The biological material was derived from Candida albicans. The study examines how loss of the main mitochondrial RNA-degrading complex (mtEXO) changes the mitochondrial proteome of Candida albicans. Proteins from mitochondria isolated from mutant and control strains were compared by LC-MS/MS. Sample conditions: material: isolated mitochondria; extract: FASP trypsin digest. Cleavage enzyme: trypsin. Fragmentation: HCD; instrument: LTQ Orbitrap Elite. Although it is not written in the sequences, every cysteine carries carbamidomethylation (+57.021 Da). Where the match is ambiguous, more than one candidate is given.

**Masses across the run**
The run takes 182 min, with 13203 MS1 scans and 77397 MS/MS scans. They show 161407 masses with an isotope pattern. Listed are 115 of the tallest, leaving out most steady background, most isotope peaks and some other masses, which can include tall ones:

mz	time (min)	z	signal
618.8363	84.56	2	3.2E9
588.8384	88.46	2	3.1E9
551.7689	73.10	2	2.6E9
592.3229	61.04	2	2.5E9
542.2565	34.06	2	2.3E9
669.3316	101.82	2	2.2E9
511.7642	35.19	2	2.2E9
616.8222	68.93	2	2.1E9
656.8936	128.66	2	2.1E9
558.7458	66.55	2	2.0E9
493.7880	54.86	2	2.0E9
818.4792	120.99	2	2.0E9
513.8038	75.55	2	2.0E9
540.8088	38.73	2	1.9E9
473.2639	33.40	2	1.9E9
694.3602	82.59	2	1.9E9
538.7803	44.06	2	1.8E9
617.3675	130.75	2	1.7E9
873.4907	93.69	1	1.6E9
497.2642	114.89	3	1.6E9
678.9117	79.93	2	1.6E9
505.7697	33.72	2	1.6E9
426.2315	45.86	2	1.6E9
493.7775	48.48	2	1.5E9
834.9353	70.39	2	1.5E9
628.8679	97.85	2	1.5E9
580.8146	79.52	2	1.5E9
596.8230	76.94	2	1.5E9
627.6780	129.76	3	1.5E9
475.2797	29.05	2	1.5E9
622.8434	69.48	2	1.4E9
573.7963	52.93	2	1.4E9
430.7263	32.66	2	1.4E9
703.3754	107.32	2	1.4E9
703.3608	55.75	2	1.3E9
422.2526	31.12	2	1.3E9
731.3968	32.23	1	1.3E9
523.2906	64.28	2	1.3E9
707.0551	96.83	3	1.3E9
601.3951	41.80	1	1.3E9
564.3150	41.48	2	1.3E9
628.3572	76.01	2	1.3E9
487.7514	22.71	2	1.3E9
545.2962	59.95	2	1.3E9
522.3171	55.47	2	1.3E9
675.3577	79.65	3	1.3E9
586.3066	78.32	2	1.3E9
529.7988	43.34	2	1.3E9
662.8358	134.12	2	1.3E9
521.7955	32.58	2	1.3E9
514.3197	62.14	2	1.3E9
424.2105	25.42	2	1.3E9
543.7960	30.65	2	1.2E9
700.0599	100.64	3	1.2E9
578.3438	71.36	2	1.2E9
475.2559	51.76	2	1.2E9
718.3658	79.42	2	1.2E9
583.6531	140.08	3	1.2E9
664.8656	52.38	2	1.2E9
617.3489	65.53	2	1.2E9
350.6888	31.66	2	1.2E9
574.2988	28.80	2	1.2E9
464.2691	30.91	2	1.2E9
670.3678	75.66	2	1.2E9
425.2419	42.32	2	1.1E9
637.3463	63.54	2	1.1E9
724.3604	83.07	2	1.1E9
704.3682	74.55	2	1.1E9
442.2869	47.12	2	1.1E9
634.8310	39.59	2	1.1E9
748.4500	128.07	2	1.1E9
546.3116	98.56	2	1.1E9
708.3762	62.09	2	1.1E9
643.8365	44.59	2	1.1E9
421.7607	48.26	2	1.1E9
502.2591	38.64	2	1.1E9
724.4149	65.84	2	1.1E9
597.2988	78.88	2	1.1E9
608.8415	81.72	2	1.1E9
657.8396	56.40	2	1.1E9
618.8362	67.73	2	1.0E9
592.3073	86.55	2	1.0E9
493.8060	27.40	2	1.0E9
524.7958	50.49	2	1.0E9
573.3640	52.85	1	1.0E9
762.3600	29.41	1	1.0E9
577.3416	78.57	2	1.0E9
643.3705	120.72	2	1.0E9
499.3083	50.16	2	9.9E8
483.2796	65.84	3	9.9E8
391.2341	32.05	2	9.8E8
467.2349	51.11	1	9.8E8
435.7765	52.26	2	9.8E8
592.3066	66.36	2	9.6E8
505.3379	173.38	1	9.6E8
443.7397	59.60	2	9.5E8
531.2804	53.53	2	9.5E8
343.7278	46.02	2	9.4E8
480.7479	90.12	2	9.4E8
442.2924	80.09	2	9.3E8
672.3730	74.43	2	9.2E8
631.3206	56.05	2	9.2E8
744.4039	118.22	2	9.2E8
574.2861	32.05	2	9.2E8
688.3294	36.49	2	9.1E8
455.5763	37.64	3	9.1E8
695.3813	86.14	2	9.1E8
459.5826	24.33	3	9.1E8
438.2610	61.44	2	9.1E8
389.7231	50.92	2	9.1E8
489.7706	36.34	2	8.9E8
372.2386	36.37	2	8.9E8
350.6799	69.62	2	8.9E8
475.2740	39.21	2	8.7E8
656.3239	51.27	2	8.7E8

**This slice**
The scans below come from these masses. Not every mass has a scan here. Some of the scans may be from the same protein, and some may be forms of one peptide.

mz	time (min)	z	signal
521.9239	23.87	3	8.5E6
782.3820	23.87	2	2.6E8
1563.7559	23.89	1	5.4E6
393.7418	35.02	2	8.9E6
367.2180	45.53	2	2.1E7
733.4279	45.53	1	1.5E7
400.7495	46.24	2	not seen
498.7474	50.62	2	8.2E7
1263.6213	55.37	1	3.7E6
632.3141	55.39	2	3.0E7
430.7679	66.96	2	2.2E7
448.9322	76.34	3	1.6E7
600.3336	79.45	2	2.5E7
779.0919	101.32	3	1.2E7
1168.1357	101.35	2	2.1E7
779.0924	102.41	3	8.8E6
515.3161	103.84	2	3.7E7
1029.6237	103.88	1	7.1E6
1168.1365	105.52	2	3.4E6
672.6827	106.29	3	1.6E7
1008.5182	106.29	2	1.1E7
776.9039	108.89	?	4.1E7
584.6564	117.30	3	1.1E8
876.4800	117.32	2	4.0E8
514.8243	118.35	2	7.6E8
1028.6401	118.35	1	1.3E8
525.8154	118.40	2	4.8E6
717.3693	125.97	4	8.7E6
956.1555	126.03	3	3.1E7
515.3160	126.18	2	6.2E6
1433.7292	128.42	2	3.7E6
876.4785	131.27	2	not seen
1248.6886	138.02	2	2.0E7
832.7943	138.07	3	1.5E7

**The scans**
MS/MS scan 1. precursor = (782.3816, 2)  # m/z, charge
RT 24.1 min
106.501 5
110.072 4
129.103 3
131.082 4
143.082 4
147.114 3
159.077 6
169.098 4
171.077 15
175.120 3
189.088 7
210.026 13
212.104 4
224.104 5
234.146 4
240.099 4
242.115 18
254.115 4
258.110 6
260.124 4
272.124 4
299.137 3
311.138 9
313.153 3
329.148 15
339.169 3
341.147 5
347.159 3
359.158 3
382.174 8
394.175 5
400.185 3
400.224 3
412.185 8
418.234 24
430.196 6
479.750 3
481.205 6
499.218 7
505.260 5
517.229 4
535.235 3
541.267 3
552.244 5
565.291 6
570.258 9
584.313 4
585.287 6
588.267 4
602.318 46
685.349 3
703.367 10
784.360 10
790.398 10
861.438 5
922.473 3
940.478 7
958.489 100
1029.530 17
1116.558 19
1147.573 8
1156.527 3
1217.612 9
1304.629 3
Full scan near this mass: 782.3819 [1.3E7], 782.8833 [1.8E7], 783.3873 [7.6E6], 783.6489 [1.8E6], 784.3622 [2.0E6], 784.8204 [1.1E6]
Rank 1: ASTSTSAPASTPSPSSK 0.99
Fragment assignments: 147.114: y1; 234.146: y2; 418.234: y4; 505.260: y5; 602.318: y6; 703.367: y7; 790.398: y8; 861.438: y9; 958.489: y10; 479.750: y10^2; 1029.530: y11; 1116.558: y12; 1217.612: y13; 1304.629: y14; 159.077: b2; 260.124: b3; 347.159: b4; 535.235: b6; 129.103: y1-18; 400.224: y4-18; 584.313: y6-18; 585.287: y6-17; 685.349: y7-18; 940.478: y10-18; 242.115: b3-18; 329.148: b4-18; 430.196: b5-18; 517.229: b6-18; 588.267: b7-18; 131.082: a2; 169.098: int. AP; 171.077: int. ST-18; 189.088: int. ST; 254.115: int. SPS-18; 272.124: int. SPS; 359.158: int. SPSS; 541.267: int. PASTPS

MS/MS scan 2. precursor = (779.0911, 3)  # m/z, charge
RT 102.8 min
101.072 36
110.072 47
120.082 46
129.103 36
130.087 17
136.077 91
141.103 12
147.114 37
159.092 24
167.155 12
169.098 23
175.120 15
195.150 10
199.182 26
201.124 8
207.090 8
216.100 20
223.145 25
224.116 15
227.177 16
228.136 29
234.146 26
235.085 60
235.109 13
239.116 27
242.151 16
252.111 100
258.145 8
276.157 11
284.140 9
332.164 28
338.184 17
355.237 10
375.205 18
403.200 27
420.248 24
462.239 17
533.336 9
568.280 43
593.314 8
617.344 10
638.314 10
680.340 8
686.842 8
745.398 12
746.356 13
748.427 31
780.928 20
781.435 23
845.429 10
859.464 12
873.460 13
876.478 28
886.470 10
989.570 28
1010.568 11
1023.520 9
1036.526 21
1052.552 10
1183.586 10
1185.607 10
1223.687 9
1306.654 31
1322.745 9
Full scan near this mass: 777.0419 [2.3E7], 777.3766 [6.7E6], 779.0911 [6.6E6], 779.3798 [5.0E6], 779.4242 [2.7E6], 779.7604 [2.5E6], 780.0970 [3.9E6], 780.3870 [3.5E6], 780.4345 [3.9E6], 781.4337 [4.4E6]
Rank 1: LLQSTQQSPSYIIQSQISVSK 0.99
Fragment assignments: 147.114: y1; 234.146: y2; 420.248: y4; 533.336: y5; 748.427: y7; 876.478: y8; 989.570: y9; 227.177: b2; 355.237: b3; 886.470: b8; 129.103: y1-18; 130.087: y1-17; 859.464: y8-17; 781.435: b7-18; 1052.552: b10-18; 199.182: a2; 101.072: imm Q; 136.077: imm Y

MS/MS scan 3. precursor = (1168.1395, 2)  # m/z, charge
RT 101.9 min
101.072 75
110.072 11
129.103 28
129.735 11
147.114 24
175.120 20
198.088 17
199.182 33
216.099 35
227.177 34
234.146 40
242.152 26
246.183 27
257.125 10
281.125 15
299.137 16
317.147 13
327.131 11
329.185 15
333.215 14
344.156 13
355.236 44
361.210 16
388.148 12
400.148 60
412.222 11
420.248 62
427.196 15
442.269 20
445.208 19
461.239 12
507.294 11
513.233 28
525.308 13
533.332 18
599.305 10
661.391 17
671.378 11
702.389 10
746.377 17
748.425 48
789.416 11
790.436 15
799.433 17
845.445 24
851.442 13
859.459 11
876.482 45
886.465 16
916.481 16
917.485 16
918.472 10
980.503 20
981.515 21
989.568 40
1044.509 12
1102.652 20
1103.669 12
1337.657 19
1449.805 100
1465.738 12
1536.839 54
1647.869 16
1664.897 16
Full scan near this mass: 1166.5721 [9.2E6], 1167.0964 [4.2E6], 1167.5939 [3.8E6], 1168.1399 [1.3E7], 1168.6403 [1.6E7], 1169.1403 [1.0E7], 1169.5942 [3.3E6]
The same neutral mass as scan 2, at another charge. Shared peaks include that scan's b8, y1, y2, y4, y5, y7, y8 and y9.
Rank 1: LLQSTQQSPSYIIQSQISVSK 0.99
Fragment assignments: 147.114: y1; 234.146: y2; 333.215: y3; 420.248: y4; 533.332: y5; 661.391: y6; 748.425: y7; 876.482: y8; 989.568: y9; 1102.652: y10; 1449.805: y13; 1536.839: y14; 1664.897: y15; 227.177: b2; 355.236: b3; 442.269: b4; 671.378: b6; 799.433: b7; 886.465: b8; 129.103: y1-18; 859.459: y8-17; 1647.869: y15-17; 525.308: b5-18; 199.182: a2; 198.088: int. QS-18; 216.099: int. QS; 242.152: int. LQ; 257.125: int. QQ; 299.137: int. QST-18; 317.147: int. QST; 329.185: int. LQS; 344.156: int. QQS; 445.208: int. QSTQ; 461.239: int. PSYI; 702.389: int. PSYIIQ; 101.072: imm Q

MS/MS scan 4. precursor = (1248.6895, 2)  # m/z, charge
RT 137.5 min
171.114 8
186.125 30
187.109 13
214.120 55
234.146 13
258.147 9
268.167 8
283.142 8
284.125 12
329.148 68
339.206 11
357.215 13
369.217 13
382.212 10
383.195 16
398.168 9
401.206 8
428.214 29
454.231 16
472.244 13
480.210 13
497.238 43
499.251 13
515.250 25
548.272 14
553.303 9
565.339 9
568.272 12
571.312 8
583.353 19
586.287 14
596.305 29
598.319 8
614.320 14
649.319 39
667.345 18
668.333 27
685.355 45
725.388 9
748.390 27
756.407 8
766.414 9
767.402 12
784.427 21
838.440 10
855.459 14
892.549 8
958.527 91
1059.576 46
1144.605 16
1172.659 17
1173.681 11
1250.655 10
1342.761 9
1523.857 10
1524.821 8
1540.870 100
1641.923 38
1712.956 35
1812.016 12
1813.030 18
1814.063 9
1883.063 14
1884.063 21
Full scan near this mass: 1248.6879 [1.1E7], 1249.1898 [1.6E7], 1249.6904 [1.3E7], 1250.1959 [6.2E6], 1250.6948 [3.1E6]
Rank 1: NVDVSVAVATPTGLITPIVTNAESK 0.99
Fragment assignments: 234.146: y2; 548.272: y5; 649.319: y6; 748.390: y7; 958.527: y9; 1059.576: y10; 1172.659: y11; 1342.761: y13; 1540.870: y15; 1641.923: y16; 1712.956: y17; 1812.016: y18; 1883.063: y19; 214.120: b2; 329.148: b3; 428.214: b4; 515.250: b5; 614.320: b6; 685.355: b7; 784.427: b8; 855.459: b9; 497.238: b5-18; 596.305: b6-18; 667.345: b7-18; 668.333: b7-17; 766.414: b8-18; 767.402: b8-17; 838.440: b9-17; 186.125: a2; 171.114: int. VA; 187.109: int. VS; 258.147: int. SVA; 357.215: int. VSVA; 369.217: int. VATP; 401.206: int. VDVS; 583.353: int. PTGLIT; 1813.030: y18 isotope; 1884.063: y19 isotope

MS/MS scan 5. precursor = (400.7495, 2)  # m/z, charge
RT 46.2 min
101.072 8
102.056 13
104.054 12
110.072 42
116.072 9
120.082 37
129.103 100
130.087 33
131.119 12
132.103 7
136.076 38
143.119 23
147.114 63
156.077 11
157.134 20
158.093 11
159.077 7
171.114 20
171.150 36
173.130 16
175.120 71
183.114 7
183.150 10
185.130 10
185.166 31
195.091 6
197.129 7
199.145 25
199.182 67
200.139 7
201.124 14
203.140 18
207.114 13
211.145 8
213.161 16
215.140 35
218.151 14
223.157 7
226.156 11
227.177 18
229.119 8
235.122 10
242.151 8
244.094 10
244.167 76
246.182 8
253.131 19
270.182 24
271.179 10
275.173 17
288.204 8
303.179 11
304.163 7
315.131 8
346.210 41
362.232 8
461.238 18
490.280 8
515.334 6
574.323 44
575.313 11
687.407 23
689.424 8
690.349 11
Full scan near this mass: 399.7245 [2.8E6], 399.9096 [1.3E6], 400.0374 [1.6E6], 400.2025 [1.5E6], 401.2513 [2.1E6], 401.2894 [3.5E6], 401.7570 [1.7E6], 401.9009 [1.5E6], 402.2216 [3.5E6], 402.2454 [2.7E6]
Rank 1: ILLDAGAK 0.99
Fragment assignments: 147.114: y1; 218.151: y2; 275.173: y3; 346.210: y4; 461.238: y5; 574.323: y6; 687.407: y7; 227.177: b2; 129.103: y1-18; 130.087: y1-17; 200.139: y2-18; 201.124: y2-17; 199.182: a2; 244.094: int. DAG; 315.131: int. DAGA

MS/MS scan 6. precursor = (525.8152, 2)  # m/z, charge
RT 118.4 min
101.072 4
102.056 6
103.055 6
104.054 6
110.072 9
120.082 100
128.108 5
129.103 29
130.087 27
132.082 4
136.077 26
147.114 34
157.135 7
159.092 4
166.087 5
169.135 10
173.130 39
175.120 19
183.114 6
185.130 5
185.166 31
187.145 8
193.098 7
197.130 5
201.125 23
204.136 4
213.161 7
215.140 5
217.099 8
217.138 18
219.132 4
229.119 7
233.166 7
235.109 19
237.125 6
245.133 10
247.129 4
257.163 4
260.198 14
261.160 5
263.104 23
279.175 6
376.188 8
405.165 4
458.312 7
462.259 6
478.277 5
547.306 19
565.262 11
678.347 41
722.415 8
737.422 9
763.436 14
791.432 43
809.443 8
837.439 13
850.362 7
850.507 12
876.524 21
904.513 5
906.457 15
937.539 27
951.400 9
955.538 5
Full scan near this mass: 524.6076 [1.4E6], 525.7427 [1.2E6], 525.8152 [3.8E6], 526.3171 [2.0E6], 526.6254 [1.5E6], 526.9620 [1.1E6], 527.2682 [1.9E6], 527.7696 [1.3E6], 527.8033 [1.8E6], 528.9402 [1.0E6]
Rank 1: LSINDLLIK plus a sodium ion in place of a proton (+21.982 Da), site not determined 0.90
Fragment assignments: 147.114: y1; 260.198: y2; 737.422: y6; 850.507: y7; 937.539: y8; 201.125: b2; 565.262: b5; 678.347: b6; 791.432: b7; 904.513: b8; 129.103: y1-18; 130.087: y1-17; 183.114: b2-18; 173.130: a2; 763.436: a7; 876.524: a8

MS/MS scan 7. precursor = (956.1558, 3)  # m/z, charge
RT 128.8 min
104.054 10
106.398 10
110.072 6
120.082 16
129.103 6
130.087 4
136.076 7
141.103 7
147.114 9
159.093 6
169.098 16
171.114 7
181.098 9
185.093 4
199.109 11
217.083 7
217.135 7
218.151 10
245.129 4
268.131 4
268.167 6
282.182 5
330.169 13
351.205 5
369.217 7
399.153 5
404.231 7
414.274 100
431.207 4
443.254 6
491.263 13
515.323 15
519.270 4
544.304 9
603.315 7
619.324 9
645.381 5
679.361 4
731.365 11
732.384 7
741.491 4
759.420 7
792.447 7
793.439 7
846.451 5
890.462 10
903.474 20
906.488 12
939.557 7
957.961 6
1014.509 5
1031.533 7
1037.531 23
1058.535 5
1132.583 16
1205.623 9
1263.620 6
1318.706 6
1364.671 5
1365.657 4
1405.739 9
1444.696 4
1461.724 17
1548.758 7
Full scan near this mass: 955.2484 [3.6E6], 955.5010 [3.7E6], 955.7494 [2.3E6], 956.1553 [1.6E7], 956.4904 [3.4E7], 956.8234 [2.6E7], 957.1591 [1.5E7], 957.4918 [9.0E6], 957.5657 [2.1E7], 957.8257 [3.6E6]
Rank 1: FPPHTVINMPALSPTMTQGNIQSWAK 0.99
Fragment assignments: 147.114: y1; 218.151: y2; 404.231: y3; 491.263: y4; 619.324: y5; 846.451: y7; 903.474: y8; 1031.533: y9; 1132.583: y10; 1263.620: y11; 1364.671: y12; 1461.724: y13; 731.365: y13^2; 1548.758: y14; 245.129: b2; 679.361: b6; 792.447: b7; 906.488: b8; 1037.531: b9; 519.270: b9^2; 1205.623: b11; 603.315: b11^2; 1318.706: b12; 1405.739: b13; 129.103: y1-18; 130.087: y1-17; 1014.509: y9-17; 1444.696: y13-17; 217.135: a2; 141.103: int. PA-28; 169.098: int. PA; 171.114: int. PT-28; 181.098: int. PT-18; 185.093: int. SP; 199.109: int. PT; 282.182: int. PAL; 369.217: int. PALS; 104.054: imm M; 110.072: imm H; 120.082: imm F; 159.093: imm W

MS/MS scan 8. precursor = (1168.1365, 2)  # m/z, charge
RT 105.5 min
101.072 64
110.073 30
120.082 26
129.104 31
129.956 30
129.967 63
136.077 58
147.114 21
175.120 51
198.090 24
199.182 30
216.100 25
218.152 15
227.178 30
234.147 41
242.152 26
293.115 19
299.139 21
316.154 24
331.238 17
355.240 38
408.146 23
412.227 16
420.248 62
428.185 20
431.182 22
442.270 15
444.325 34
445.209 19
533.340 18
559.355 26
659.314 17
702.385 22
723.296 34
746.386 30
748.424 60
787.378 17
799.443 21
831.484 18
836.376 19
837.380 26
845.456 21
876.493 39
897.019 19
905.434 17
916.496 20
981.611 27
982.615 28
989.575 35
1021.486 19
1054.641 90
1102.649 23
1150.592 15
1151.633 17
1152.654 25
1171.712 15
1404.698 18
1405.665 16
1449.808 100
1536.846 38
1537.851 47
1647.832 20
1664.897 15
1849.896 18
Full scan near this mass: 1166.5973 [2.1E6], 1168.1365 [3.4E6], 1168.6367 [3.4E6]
The same precursor as scan 3, but 4 min later. The peaks in common include scan 3's y5, y7, y8, y9, y10, y13, y14 and y15.
Rank 1: LLQSTQQSPSYIIQSQISVSK 0.99
Fragment assignments: 147.114: y1; 234.147: y2; 420.248: y4; 533.340: y5; 748.424: y7; 876.493: y8; 989.575: y9; 1102.649: y10; 1449.808: y13; 1536.846: y14; 1664.897: y15; 227.178: b2; 355.240: b3; 442.270: b4; 799.443: b7; 129.104: y1-18; 199.182: a2; 445.209: int. QSTQ; 702.385: int. PSYIIQ; 101.072: imm Q; 136.077: imm Y; 1537.851: y14 isotope

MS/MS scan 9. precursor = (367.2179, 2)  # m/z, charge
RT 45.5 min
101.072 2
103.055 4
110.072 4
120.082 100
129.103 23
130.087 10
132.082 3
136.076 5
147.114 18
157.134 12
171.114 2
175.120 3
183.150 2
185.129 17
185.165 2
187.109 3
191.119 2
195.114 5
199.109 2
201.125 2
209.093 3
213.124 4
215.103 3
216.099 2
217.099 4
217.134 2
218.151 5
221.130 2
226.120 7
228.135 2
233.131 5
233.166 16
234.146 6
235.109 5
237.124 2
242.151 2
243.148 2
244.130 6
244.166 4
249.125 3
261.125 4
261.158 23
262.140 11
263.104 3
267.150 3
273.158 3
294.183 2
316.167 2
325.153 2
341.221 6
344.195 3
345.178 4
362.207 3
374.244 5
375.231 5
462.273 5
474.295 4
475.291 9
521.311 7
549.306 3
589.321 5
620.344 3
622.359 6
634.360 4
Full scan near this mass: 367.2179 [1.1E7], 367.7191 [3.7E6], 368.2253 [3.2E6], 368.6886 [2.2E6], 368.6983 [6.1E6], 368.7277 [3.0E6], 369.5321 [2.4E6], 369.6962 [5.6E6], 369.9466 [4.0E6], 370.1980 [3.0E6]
Rank 1: IASPFAK 0.95
Fragment assignments: 147.114: y1; 218.151: y2; 462.273: y4; 549.306: y5; 620.344: y6; 185.129: b2; 129.103: y1-18; 130.087: y1-17; 201.125: y2-17; 157.134: a2; 244.166: a3; 316.167: int. PFA; 120.082: imm F

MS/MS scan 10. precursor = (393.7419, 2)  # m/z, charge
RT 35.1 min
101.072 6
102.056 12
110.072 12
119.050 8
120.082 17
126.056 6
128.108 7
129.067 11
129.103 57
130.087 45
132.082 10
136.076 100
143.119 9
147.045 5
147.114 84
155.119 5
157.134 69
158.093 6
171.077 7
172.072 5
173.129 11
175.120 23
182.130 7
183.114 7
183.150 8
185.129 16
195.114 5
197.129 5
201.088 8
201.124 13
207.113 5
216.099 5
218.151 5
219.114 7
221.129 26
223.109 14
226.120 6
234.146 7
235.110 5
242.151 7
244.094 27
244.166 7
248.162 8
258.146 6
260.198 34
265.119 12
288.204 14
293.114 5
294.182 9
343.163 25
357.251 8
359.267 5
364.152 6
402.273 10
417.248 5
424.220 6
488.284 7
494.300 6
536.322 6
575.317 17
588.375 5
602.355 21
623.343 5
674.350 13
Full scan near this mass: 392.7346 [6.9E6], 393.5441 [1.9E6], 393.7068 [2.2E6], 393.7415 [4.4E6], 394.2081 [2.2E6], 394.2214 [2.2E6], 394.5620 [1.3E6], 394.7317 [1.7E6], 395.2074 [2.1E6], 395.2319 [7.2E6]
Rank 1: no peptide assigned

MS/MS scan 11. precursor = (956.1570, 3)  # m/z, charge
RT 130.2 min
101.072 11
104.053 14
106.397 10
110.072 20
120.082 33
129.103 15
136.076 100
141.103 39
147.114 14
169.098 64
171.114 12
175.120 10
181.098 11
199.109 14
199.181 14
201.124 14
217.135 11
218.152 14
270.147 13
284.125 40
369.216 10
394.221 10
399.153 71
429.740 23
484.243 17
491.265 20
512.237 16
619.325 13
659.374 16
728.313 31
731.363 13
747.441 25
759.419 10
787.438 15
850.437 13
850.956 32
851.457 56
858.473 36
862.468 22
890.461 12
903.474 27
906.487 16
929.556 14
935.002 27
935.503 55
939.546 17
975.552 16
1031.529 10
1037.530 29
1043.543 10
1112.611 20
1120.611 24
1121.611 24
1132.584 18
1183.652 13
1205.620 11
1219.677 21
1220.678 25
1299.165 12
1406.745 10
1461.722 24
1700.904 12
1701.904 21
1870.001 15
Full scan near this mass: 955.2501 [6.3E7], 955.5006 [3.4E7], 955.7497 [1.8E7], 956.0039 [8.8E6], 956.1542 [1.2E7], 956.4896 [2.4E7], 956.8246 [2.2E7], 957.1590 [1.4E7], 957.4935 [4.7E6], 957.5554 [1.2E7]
The same precursor as scan 7. Recurring here: that scan's y2, y4, y5, y8, y9, y10, y13 and y13^2.
Rank 1: FPPHTVINMPALSPTMTQGNIQSWAK 0.90
Fragment assignments: 147.114: y1; 218.152: y2; 491.265: y4; 619.325: y5; 903.474: y8; 1031.529: y9; 1132.584: y10; 1461.722: y13; 731.363: y13^2; 906.487: b8; 1037.530: b9; 1205.620: b11; 129.103: y1-18; 201.124: y2-17; 217.135: a2; 369.216: int. PALS; 101.072: imm Q; 104.053: imm M; 110.072: imm H; 120.082: imm F

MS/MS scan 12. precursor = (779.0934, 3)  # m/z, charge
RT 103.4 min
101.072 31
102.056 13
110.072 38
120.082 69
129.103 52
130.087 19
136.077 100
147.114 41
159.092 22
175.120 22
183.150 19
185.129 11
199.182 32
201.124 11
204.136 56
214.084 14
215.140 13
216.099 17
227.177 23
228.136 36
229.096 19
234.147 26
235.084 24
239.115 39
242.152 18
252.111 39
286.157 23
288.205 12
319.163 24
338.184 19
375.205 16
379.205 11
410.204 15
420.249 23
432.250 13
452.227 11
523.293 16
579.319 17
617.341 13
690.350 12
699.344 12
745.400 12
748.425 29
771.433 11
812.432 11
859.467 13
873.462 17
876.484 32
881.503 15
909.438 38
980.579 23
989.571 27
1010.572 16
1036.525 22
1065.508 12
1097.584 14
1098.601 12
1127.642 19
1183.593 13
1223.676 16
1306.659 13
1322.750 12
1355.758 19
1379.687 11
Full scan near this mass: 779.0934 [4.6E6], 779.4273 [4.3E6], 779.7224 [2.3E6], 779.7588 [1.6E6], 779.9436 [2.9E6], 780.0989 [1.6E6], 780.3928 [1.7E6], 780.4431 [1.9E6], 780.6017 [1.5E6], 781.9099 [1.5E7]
Same neutral mass as scan 8, at another charge, but 2 min earlier. The peaks in common include scan 8's b2, y1, y2, y4, y7, y8 and y9.
Rank 1: LLQSTQQSPSYIIQSQISVSK 0.90
Fragment assignments: 147.114: y1; 234.147: y2; 420.249: y4; 748.425: y7; 876.484: y8; 989.571: y9; 227.177: b2; 129.103: y1-18; 130.087: y1-17; 199.182: a2; 101.072: imm Q; 136.077: imm Y
Likely co-fragmented peptide: ILRPTNWVFLDGK, charge 2, m/z 779.94; its peaks: 204.136: y2; 319.163: y3; 432.250: y4; 579.319: y5; 881.503: b7; 980.579: b8; 1127.642: b9; 1355.758: b11

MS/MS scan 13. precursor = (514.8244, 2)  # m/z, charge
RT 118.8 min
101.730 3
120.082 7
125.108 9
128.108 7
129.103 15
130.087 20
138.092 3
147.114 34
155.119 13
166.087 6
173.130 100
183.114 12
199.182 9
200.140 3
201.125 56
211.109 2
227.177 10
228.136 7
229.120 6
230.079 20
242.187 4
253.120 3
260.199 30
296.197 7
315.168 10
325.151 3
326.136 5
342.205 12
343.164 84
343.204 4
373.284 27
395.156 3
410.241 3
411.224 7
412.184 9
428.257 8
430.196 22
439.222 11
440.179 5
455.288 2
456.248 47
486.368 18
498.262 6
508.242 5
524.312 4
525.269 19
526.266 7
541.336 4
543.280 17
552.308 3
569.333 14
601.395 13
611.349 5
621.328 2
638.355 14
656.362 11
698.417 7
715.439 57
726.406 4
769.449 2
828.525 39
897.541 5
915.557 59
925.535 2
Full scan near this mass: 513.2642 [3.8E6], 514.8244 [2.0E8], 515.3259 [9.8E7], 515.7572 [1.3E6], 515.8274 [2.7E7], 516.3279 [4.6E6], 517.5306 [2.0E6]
Relative to scan 6, the neutral mass is about 21.98 Da lighter. Shared peaks include scan 6's b2, y1 and y2. Moved by the same mass: scan 6's b5 to 543.280, b6 to 656.362, b7 to 769.449, y6 to 715.439, y7 to 828.525.
Rank 1: LSINDLLIK 0.99
Fragment assignments: 147.114: y1; 260.199: y2; 373.284: y3; 486.368: y4; 601.395: y5; 715.439: y6; 828.525: y7; 915.557: y8; 201.125: b2; 428.257: b4; 543.280: b5; 656.362: b6; 769.449: b7; 129.103: y1-18; 130.087: y1-17; 242.187: y2-18; 698.417: y6-17; 897.541: y8-18; 183.114: b2-18; 296.197: b3-18; 410.241: b4-18; 411.224: b4-17; 525.269: b5-18; 638.355: b6-18; 173.130: a2; 199.182: int. LL-28; 200.140: int. IN-28; 227.177: int. LL; 228.136: int. IN; 229.120: int. DL; 230.079: int. ND; 315.168: int. SIN; 342.205: int. DLL; 343.164: int. IND; 430.196: int. SIND; 455.288: int. DLLI; 456.248: int. INDL

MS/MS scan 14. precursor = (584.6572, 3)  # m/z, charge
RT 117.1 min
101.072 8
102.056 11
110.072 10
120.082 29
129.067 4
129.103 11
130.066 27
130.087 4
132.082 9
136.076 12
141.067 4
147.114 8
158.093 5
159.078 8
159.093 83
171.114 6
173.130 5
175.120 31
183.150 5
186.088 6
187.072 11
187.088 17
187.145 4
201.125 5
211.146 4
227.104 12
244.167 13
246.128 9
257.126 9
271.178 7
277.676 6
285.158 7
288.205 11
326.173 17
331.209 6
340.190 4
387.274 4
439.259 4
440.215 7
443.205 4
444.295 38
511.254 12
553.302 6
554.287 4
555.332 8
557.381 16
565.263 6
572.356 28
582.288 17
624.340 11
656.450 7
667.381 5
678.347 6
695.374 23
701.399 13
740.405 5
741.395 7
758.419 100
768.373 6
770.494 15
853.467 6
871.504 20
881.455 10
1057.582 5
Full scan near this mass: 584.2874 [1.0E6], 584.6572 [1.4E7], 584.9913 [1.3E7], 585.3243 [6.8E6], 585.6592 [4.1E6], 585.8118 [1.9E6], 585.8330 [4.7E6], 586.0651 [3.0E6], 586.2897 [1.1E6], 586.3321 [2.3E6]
Rank 1: IPEVNAAWLGEQGVIR 0.99
Fragment assignments: 175.120: y1; 288.205: y2; 387.274: y3; 444.295: y4; 572.356: y5; 701.399: y6; 758.419: y7; 871.504: y8; 1057.582: y9; 211.146: b2; 340.190: b3; 439.259: b4; 553.302: b5; 624.340: b6; 695.374: b7; 881.455: b8; 158.093: y1-17; 271.178: y2-17; 555.332: y5-17; 740.405: y7-18; 741.395: y7-17; 678.347: b7-17; 183.150: a2; 667.381: a7; 853.467: a8; 159.078: int. GE-28; 171.114: int. LG; 186.088: int. NA; 187.072: int. GE; 227.104: int. PE; 257.126: int. NAA; 285.158: int. VNA; 326.173: int. PEV; 440.215: int. PEVN; 443.205: int. NAAW; 511.254: int. PEVNA; 582.288: int. PEVNAA; 101.072: imm Q; 102.056: imm E; 159.093: imm W

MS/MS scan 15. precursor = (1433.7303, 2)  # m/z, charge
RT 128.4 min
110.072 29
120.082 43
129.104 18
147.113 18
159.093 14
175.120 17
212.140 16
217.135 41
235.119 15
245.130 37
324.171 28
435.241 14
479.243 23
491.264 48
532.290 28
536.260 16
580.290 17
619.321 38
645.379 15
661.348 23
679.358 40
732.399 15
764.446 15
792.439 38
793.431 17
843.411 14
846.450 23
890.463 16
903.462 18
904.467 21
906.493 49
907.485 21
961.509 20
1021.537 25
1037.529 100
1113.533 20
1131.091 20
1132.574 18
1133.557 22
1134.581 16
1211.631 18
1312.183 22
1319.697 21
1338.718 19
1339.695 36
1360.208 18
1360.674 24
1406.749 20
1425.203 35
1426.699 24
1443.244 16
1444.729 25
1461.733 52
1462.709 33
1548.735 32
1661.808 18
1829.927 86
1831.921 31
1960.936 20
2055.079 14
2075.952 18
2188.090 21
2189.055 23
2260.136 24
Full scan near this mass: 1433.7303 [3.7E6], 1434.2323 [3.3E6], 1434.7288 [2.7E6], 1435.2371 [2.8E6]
Same neutral mass as scan 7, at another charge and at about the same time. The peaks in common include scan 7's y1, y4, y5, y7, y8, y10, y13 and y14.
Rank 1: FPPHTVINMPALSPTMTQGNIQSWAK 0.99
Fragment assignments: 147.113: y1; 491.264: y4; 619.321: y5; 732.399: y6; 846.450: y7; 903.462: y8; 1132.574: y10; 1461.733: y13; 1548.735: y14; 1661.808: y15; 1829.927: y17; 1960.936: y18; 2188.090: y20; 1360.208: y25^2; 245.130: b2; 479.243: b4; 580.290: b5; 679.358: b6; 792.439: b7; 906.493: b8; 1037.529: b9; 1134.581: b10; 1360.674: b25^2; 129.104: y1-18; 324.171: b3-18; 661.348: b6-18; 217.135: a2; 764.446: a7; 1425.203: precursor-17^2; 235.119: int. PH; 532.290: int. PPHTV; 110.072: imm H; 120.082: imm F; 159.093: imm W; 904.467: y8 isotope

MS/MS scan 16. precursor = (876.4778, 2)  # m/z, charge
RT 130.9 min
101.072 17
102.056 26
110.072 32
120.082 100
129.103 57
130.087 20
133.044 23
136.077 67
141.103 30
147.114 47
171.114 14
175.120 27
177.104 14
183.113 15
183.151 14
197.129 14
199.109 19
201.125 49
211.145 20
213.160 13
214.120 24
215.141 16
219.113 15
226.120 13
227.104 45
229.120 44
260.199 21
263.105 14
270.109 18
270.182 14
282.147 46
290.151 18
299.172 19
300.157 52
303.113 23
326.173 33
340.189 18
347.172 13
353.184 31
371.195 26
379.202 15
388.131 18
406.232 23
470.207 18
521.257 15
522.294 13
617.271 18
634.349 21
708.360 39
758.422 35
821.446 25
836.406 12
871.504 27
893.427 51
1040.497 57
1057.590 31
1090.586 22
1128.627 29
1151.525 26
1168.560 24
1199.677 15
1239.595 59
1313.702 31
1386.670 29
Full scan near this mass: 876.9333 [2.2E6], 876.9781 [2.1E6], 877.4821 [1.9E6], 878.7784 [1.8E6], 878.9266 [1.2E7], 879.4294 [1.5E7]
The same neutral mass as scan 14, in a different charge state, but 14 min later. Shared peaks include scan 14's b2, b3, y1, y7, y8 and y9.
Rank 1: IPEVNAAWLGEQGVIR 0.90
Fragment assignments: 175.120: y1; 758.422: y7; 871.504: y8; 1057.590: y9; 1128.627: y10; 1199.677: y11; 1313.702: y12; 211.145: b2; 340.189: b3; 183.151: a2; 101.072: imm Q; 102.056: imm E

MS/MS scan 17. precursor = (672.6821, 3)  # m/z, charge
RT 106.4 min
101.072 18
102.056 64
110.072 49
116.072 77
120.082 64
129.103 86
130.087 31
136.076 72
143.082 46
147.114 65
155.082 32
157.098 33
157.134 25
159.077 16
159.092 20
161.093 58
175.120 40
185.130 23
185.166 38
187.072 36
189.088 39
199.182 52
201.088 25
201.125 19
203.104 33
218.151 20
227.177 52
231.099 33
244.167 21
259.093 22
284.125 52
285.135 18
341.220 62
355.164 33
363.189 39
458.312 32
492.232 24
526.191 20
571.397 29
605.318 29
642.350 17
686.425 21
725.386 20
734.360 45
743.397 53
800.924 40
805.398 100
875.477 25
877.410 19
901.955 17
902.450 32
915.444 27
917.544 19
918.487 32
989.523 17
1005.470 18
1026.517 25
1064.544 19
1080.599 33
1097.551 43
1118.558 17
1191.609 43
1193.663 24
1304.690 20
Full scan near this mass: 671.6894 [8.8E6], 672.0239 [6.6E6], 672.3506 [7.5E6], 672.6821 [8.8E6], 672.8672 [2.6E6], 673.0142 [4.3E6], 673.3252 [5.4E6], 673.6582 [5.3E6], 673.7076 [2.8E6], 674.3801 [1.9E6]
Rank 1: KVGDELTPGEAIAEIETDK picked at isotope +1 0.99
Fragment assignments: 147.114: y1; 363.189: y3; 492.232: y4; 605.318: y5; 734.360: y6; 805.398: y7; 918.487: y8; 989.523: y9; 1118.558: y10; 642.350: b6; 743.397: b7; 1026.517: b10; 1097.551: b11; 129.103: y1-18; 130.087: y1-17; 725.386: b7-18; 284.125: int. PGE; 355.164: int. PGEA; 102.056: imm E

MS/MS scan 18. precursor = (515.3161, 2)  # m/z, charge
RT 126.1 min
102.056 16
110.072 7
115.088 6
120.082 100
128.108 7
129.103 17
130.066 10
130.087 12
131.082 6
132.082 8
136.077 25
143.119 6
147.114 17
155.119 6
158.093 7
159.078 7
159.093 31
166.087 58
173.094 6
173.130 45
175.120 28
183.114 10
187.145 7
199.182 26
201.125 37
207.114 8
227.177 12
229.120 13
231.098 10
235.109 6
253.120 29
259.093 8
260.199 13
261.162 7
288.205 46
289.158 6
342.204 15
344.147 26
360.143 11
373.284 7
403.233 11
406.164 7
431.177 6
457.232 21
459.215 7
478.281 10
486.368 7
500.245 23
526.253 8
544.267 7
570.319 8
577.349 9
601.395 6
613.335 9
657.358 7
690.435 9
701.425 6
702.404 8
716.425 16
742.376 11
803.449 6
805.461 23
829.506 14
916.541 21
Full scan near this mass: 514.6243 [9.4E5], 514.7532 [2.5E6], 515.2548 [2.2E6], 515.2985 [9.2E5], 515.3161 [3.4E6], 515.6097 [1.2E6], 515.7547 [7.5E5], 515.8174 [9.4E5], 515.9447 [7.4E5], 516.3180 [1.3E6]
Compared with scan 13, this peptide measures about 0.98 Da heavier. The peaks in common include that scan's b2, y1, y2, y3, y4 and y5. Moved by the same mass: scan 13's b5 to 544.267, y6 to 716.425, y7 to 829.506, y8 to 916.541.
Rank 1: LSIN(+0.98)DLLIK 0.99
Fragment assignments: 147.114: y1; 260.199: y2; 373.284: y3; 486.368: y4; 601.395: y5; 716.425: y6; 829.506: y7; 916.541: y8; 201.125: b2; 544.267: b5; 129.103: y1-18; 130.087: y1-17; 183.114: b2-18; 526.253: b5-18; 173.130: a2; 342.204: int. DLL; 344.147: int. IN(+0.98)D; 431.177: int. SIN(+0.98)D; 457.232: int. IN(+0.98)DL

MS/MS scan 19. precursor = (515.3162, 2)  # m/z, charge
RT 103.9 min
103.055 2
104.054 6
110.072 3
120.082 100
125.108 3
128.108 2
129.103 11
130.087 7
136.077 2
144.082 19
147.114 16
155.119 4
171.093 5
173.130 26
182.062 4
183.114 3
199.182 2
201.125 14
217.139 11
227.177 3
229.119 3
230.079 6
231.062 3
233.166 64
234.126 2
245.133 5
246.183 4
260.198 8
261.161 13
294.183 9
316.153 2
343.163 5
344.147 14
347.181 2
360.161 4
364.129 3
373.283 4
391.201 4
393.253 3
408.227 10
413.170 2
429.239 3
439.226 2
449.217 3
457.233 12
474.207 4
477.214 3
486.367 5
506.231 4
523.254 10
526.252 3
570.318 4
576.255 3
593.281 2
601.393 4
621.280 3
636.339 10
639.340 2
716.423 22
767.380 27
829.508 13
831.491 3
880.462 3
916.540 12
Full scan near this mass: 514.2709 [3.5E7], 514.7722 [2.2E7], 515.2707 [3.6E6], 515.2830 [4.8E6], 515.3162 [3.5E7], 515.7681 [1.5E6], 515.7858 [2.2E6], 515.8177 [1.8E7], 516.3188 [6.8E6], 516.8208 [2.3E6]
The same precursor as scan 18, but 22 min earlier. The peaks in common include that scan's y1, y2, y3, y4, y5, y6, y7 and y8.
Rank 1: LSIN(+0.98)DLLIK 0.99
Fragment assignments: 147.114: y1; 260.198: y2; 373.283: y3; 486.367: y4; 601.393: y5; 716.423: y6; 829.508: y7; 916.540: y8; 201.125: b2; 429.239: b4; 129.103: y1-18; 130.087: y1-17; 183.114: b2-18; 526.252: b5-18; 639.340: b6-18; 173.130: a2; 316.153: int. SIN(+0.98); 344.147: int. IN(+0.98)D; 457.233: int. IN(+0.98)DL

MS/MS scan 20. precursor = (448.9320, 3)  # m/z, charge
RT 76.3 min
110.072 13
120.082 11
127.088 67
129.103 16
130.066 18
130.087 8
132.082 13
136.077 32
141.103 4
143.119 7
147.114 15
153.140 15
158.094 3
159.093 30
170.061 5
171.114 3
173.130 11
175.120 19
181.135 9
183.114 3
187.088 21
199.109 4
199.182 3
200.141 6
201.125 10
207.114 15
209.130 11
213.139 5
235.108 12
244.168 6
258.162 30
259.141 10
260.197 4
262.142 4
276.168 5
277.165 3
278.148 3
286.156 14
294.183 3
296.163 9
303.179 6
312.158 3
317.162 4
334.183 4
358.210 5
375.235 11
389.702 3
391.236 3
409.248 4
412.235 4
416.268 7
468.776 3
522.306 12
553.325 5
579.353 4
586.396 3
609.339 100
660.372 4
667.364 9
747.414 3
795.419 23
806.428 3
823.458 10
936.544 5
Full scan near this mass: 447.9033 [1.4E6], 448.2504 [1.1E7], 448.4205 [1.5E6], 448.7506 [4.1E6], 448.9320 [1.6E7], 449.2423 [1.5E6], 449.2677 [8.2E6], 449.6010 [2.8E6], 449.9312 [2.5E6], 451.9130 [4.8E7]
Rank 1: INIRTPQVFTR 0.70
Fragment assignments: 175.120: y1; 276.168: y2; 522.306: y4; 747.414: y6; 158.094: y1-17; 259.141: y2-17; 200.141: a2; 120.082: imm F

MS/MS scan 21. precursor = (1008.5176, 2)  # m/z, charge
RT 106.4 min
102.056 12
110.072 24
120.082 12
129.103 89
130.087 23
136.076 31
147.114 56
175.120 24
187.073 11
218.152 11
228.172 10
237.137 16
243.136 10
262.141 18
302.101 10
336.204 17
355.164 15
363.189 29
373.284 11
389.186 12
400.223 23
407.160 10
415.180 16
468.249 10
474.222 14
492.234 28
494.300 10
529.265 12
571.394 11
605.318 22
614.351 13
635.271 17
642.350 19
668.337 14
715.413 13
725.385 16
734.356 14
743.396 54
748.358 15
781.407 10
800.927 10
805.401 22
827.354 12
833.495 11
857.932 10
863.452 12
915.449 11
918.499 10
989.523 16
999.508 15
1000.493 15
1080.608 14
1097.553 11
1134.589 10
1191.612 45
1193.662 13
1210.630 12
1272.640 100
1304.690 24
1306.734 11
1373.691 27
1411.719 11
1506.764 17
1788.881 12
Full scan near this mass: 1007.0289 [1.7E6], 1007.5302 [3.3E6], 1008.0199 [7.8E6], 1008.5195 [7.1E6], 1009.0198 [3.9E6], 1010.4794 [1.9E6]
Rank 1: KVGDELTPGEAIAEIETDK picked at isotope +1 0.99
Fragment assignments: 147.114: y1; 262.141: y2; 363.189: y3; 492.234: y4; 605.318: y5; 734.356: y6; 805.401: y7; 989.523: y9; 1272.640: y12; 1373.691: y13; 228.172: b2; 400.223: b4; 529.265: b5; 642.350: b6; 743.396: b7; 1097.553: b11; 1210.630: b12; 129.103: y1-18; 130.087: y1-17; 474.222: y4-18; 725.385: b7-18; 1506.764: b15-17; 614.351: a6; 999.508: precursor-17^2; 187.073: int. GE; 243.136: int. EL; 302.101: int. GDE; 355.164: int. PGEA; 468.249: int. PGEAI; 102.056: imm E

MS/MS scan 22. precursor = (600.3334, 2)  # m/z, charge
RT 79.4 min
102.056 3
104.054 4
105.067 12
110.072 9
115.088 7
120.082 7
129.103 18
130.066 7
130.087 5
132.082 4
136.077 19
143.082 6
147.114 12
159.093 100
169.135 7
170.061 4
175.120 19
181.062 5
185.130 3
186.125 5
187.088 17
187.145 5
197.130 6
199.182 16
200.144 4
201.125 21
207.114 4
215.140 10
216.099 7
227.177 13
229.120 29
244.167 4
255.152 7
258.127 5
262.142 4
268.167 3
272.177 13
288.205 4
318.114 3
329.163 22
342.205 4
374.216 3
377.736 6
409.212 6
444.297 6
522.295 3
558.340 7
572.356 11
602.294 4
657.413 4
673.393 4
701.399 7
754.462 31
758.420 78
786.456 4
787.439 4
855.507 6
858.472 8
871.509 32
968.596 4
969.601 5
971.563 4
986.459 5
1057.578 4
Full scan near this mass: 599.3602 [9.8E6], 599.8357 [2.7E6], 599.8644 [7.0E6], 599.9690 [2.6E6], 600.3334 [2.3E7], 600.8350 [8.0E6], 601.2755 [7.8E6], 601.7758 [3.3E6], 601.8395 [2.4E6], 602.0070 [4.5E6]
Against scan 16, the neutral mass is about 552.29 Da lighter. The peaks in common include that scan's y1, y7, y8 and y9.
Rank 1: AAWLGEQGVIR 0.99
Fragment assignments: 175.120: y1; 288.205: y2; 444.297: y4; 572.356: y5; 701.399: y6; 758.420: y7; 871.509: y8; 1057.578: y9; 143.082: b2; 329.163: b3; 115.088: a2; 258.127: int. AW; 102.056: imm E; 159.093: imm W

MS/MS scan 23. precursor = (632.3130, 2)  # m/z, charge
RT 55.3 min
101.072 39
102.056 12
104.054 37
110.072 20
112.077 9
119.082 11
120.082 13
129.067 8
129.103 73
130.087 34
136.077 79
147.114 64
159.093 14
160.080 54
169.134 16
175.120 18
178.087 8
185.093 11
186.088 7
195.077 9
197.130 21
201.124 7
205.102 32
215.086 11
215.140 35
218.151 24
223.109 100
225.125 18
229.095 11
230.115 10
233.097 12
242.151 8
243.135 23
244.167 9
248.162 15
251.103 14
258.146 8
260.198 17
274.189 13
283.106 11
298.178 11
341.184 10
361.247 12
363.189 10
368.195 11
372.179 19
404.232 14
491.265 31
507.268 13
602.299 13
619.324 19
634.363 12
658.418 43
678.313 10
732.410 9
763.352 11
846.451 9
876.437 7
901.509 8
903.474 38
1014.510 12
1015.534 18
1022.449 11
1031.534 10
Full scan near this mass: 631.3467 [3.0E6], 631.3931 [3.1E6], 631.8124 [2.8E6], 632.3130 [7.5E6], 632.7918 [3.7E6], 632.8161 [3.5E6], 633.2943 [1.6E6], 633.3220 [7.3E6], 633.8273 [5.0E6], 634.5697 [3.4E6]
Against scan 7, this peptide measures about 1602.83 Da lighter. Shared peaks include that scan's y1, y2, y3, y4, y5, y7, y8 and y9.
Rank 1: MTQGNIQSWAK 0.99
Fragment assignments: 147.114: y1; 218.151: y2; 404.232: y3; 491.265: y4; 619.324: y5; 732.410: y6; 846.451: y7; 903.474: y8; 1031.534: y9; 233.097: b2; 129.103: y1-18; 130.087: y1-17; 201.124: y2-17; 602.299: y5-17; 1014.510: y9-17; 507.268: y9-18^2; 215.086: b2-18; 205.102: a2; 101.072: imm Q; 104.054: imm M; 159.093: imm W

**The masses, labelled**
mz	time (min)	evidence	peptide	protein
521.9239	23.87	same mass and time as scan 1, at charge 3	ASTSTSAPASTPSPSSK	LAT1
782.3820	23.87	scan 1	ASTSTSAPASTPSPSSK	LAT1
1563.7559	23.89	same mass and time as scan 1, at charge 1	ASTSTSAPASTPSPSSK	LAT1
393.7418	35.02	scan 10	not assigned	-
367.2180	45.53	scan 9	IASPFAK	LAT1
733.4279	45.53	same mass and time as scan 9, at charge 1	IASPFAK	LAT1
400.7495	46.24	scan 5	ILLDAGAK	LAT1
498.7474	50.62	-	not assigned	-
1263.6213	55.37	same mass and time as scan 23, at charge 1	MTQGNIQSWAK	LAT1
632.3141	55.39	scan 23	MTQGNIQSWAK	LAT1
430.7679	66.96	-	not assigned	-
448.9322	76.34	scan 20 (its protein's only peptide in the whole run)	INIRTPQVFTR (uncertain)	Uncharacterized protein (A0A1D8PLA2), if the peptide is right (rests on one peptide)
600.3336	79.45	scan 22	AAWLGEQGVIR	LAT1
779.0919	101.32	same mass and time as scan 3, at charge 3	LLQSTQQSPSYIIQSQISVSK	LAT1
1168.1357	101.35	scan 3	LLQSTQQSPSYIIQSQISVSK	LAT1
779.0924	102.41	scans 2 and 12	LLQSTQQSPSYIIQSQISVSK	LAT1
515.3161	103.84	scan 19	LSIN(+0.98)DLLIK	LAT1
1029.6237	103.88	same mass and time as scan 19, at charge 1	LSIN(+0.98)DLLIK	LAT1
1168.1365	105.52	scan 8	LLQSTQQSPSYIIQSQISVSK	LAT1
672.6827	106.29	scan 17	KVGDELTPGEAIAEIETDK picked at isotope +1	LAT1
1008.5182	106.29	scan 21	KVGDELTPGEAIAEIETDK picked at isotope +1	LAT1
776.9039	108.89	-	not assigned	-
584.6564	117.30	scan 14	IPEVNAAWLGEQGVIR	LAT1
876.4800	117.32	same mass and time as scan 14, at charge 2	IPEVNAAWLGEQGVIR	LAT1
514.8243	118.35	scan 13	LSINDLLIK	LAT1
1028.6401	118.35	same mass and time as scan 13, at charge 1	LSINDLLIK	LAT1
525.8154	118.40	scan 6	LSINDLLIK with a sodium ion in place of a proton (+21.982 Da) (unlocalised)	LAT1
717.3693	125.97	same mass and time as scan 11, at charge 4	FPPHTVINMPALSPTMTQGNIQSWAK	LAT1
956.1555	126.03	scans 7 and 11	FPPHTVINMPALSPTMTQGNIQSWAK	LAT1
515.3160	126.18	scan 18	LSIN(+0.98)DLLIK	LAT1
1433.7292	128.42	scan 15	FPPHTVINMPALSPTMTQGNIQSWAK	LAT1
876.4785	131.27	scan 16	IPEVNAAWLGEQGVIR	LAT1
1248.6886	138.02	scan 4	NVDVSVAVATPTGLITPIVTNAESK	LAT1
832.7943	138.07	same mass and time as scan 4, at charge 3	NVDVSVAVATPTGLITPIVTNAESK	LAT1

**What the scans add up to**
- Scans 1, 2, 3, 4, 5, 6, 7, 8, 9, 11, 12, 13, 14, 15, 16, 17, 18, 19, 21, 22 and 23: 11 peptides of Acetyltransferase component of pyruvate dehydrogenase complex (LAT1, Q5AGX8). These scans cover residues 41-85, 101-108, 159-175, 183-189, 262-282, 300-308, 317-332 and 336-360 of its 477 residues.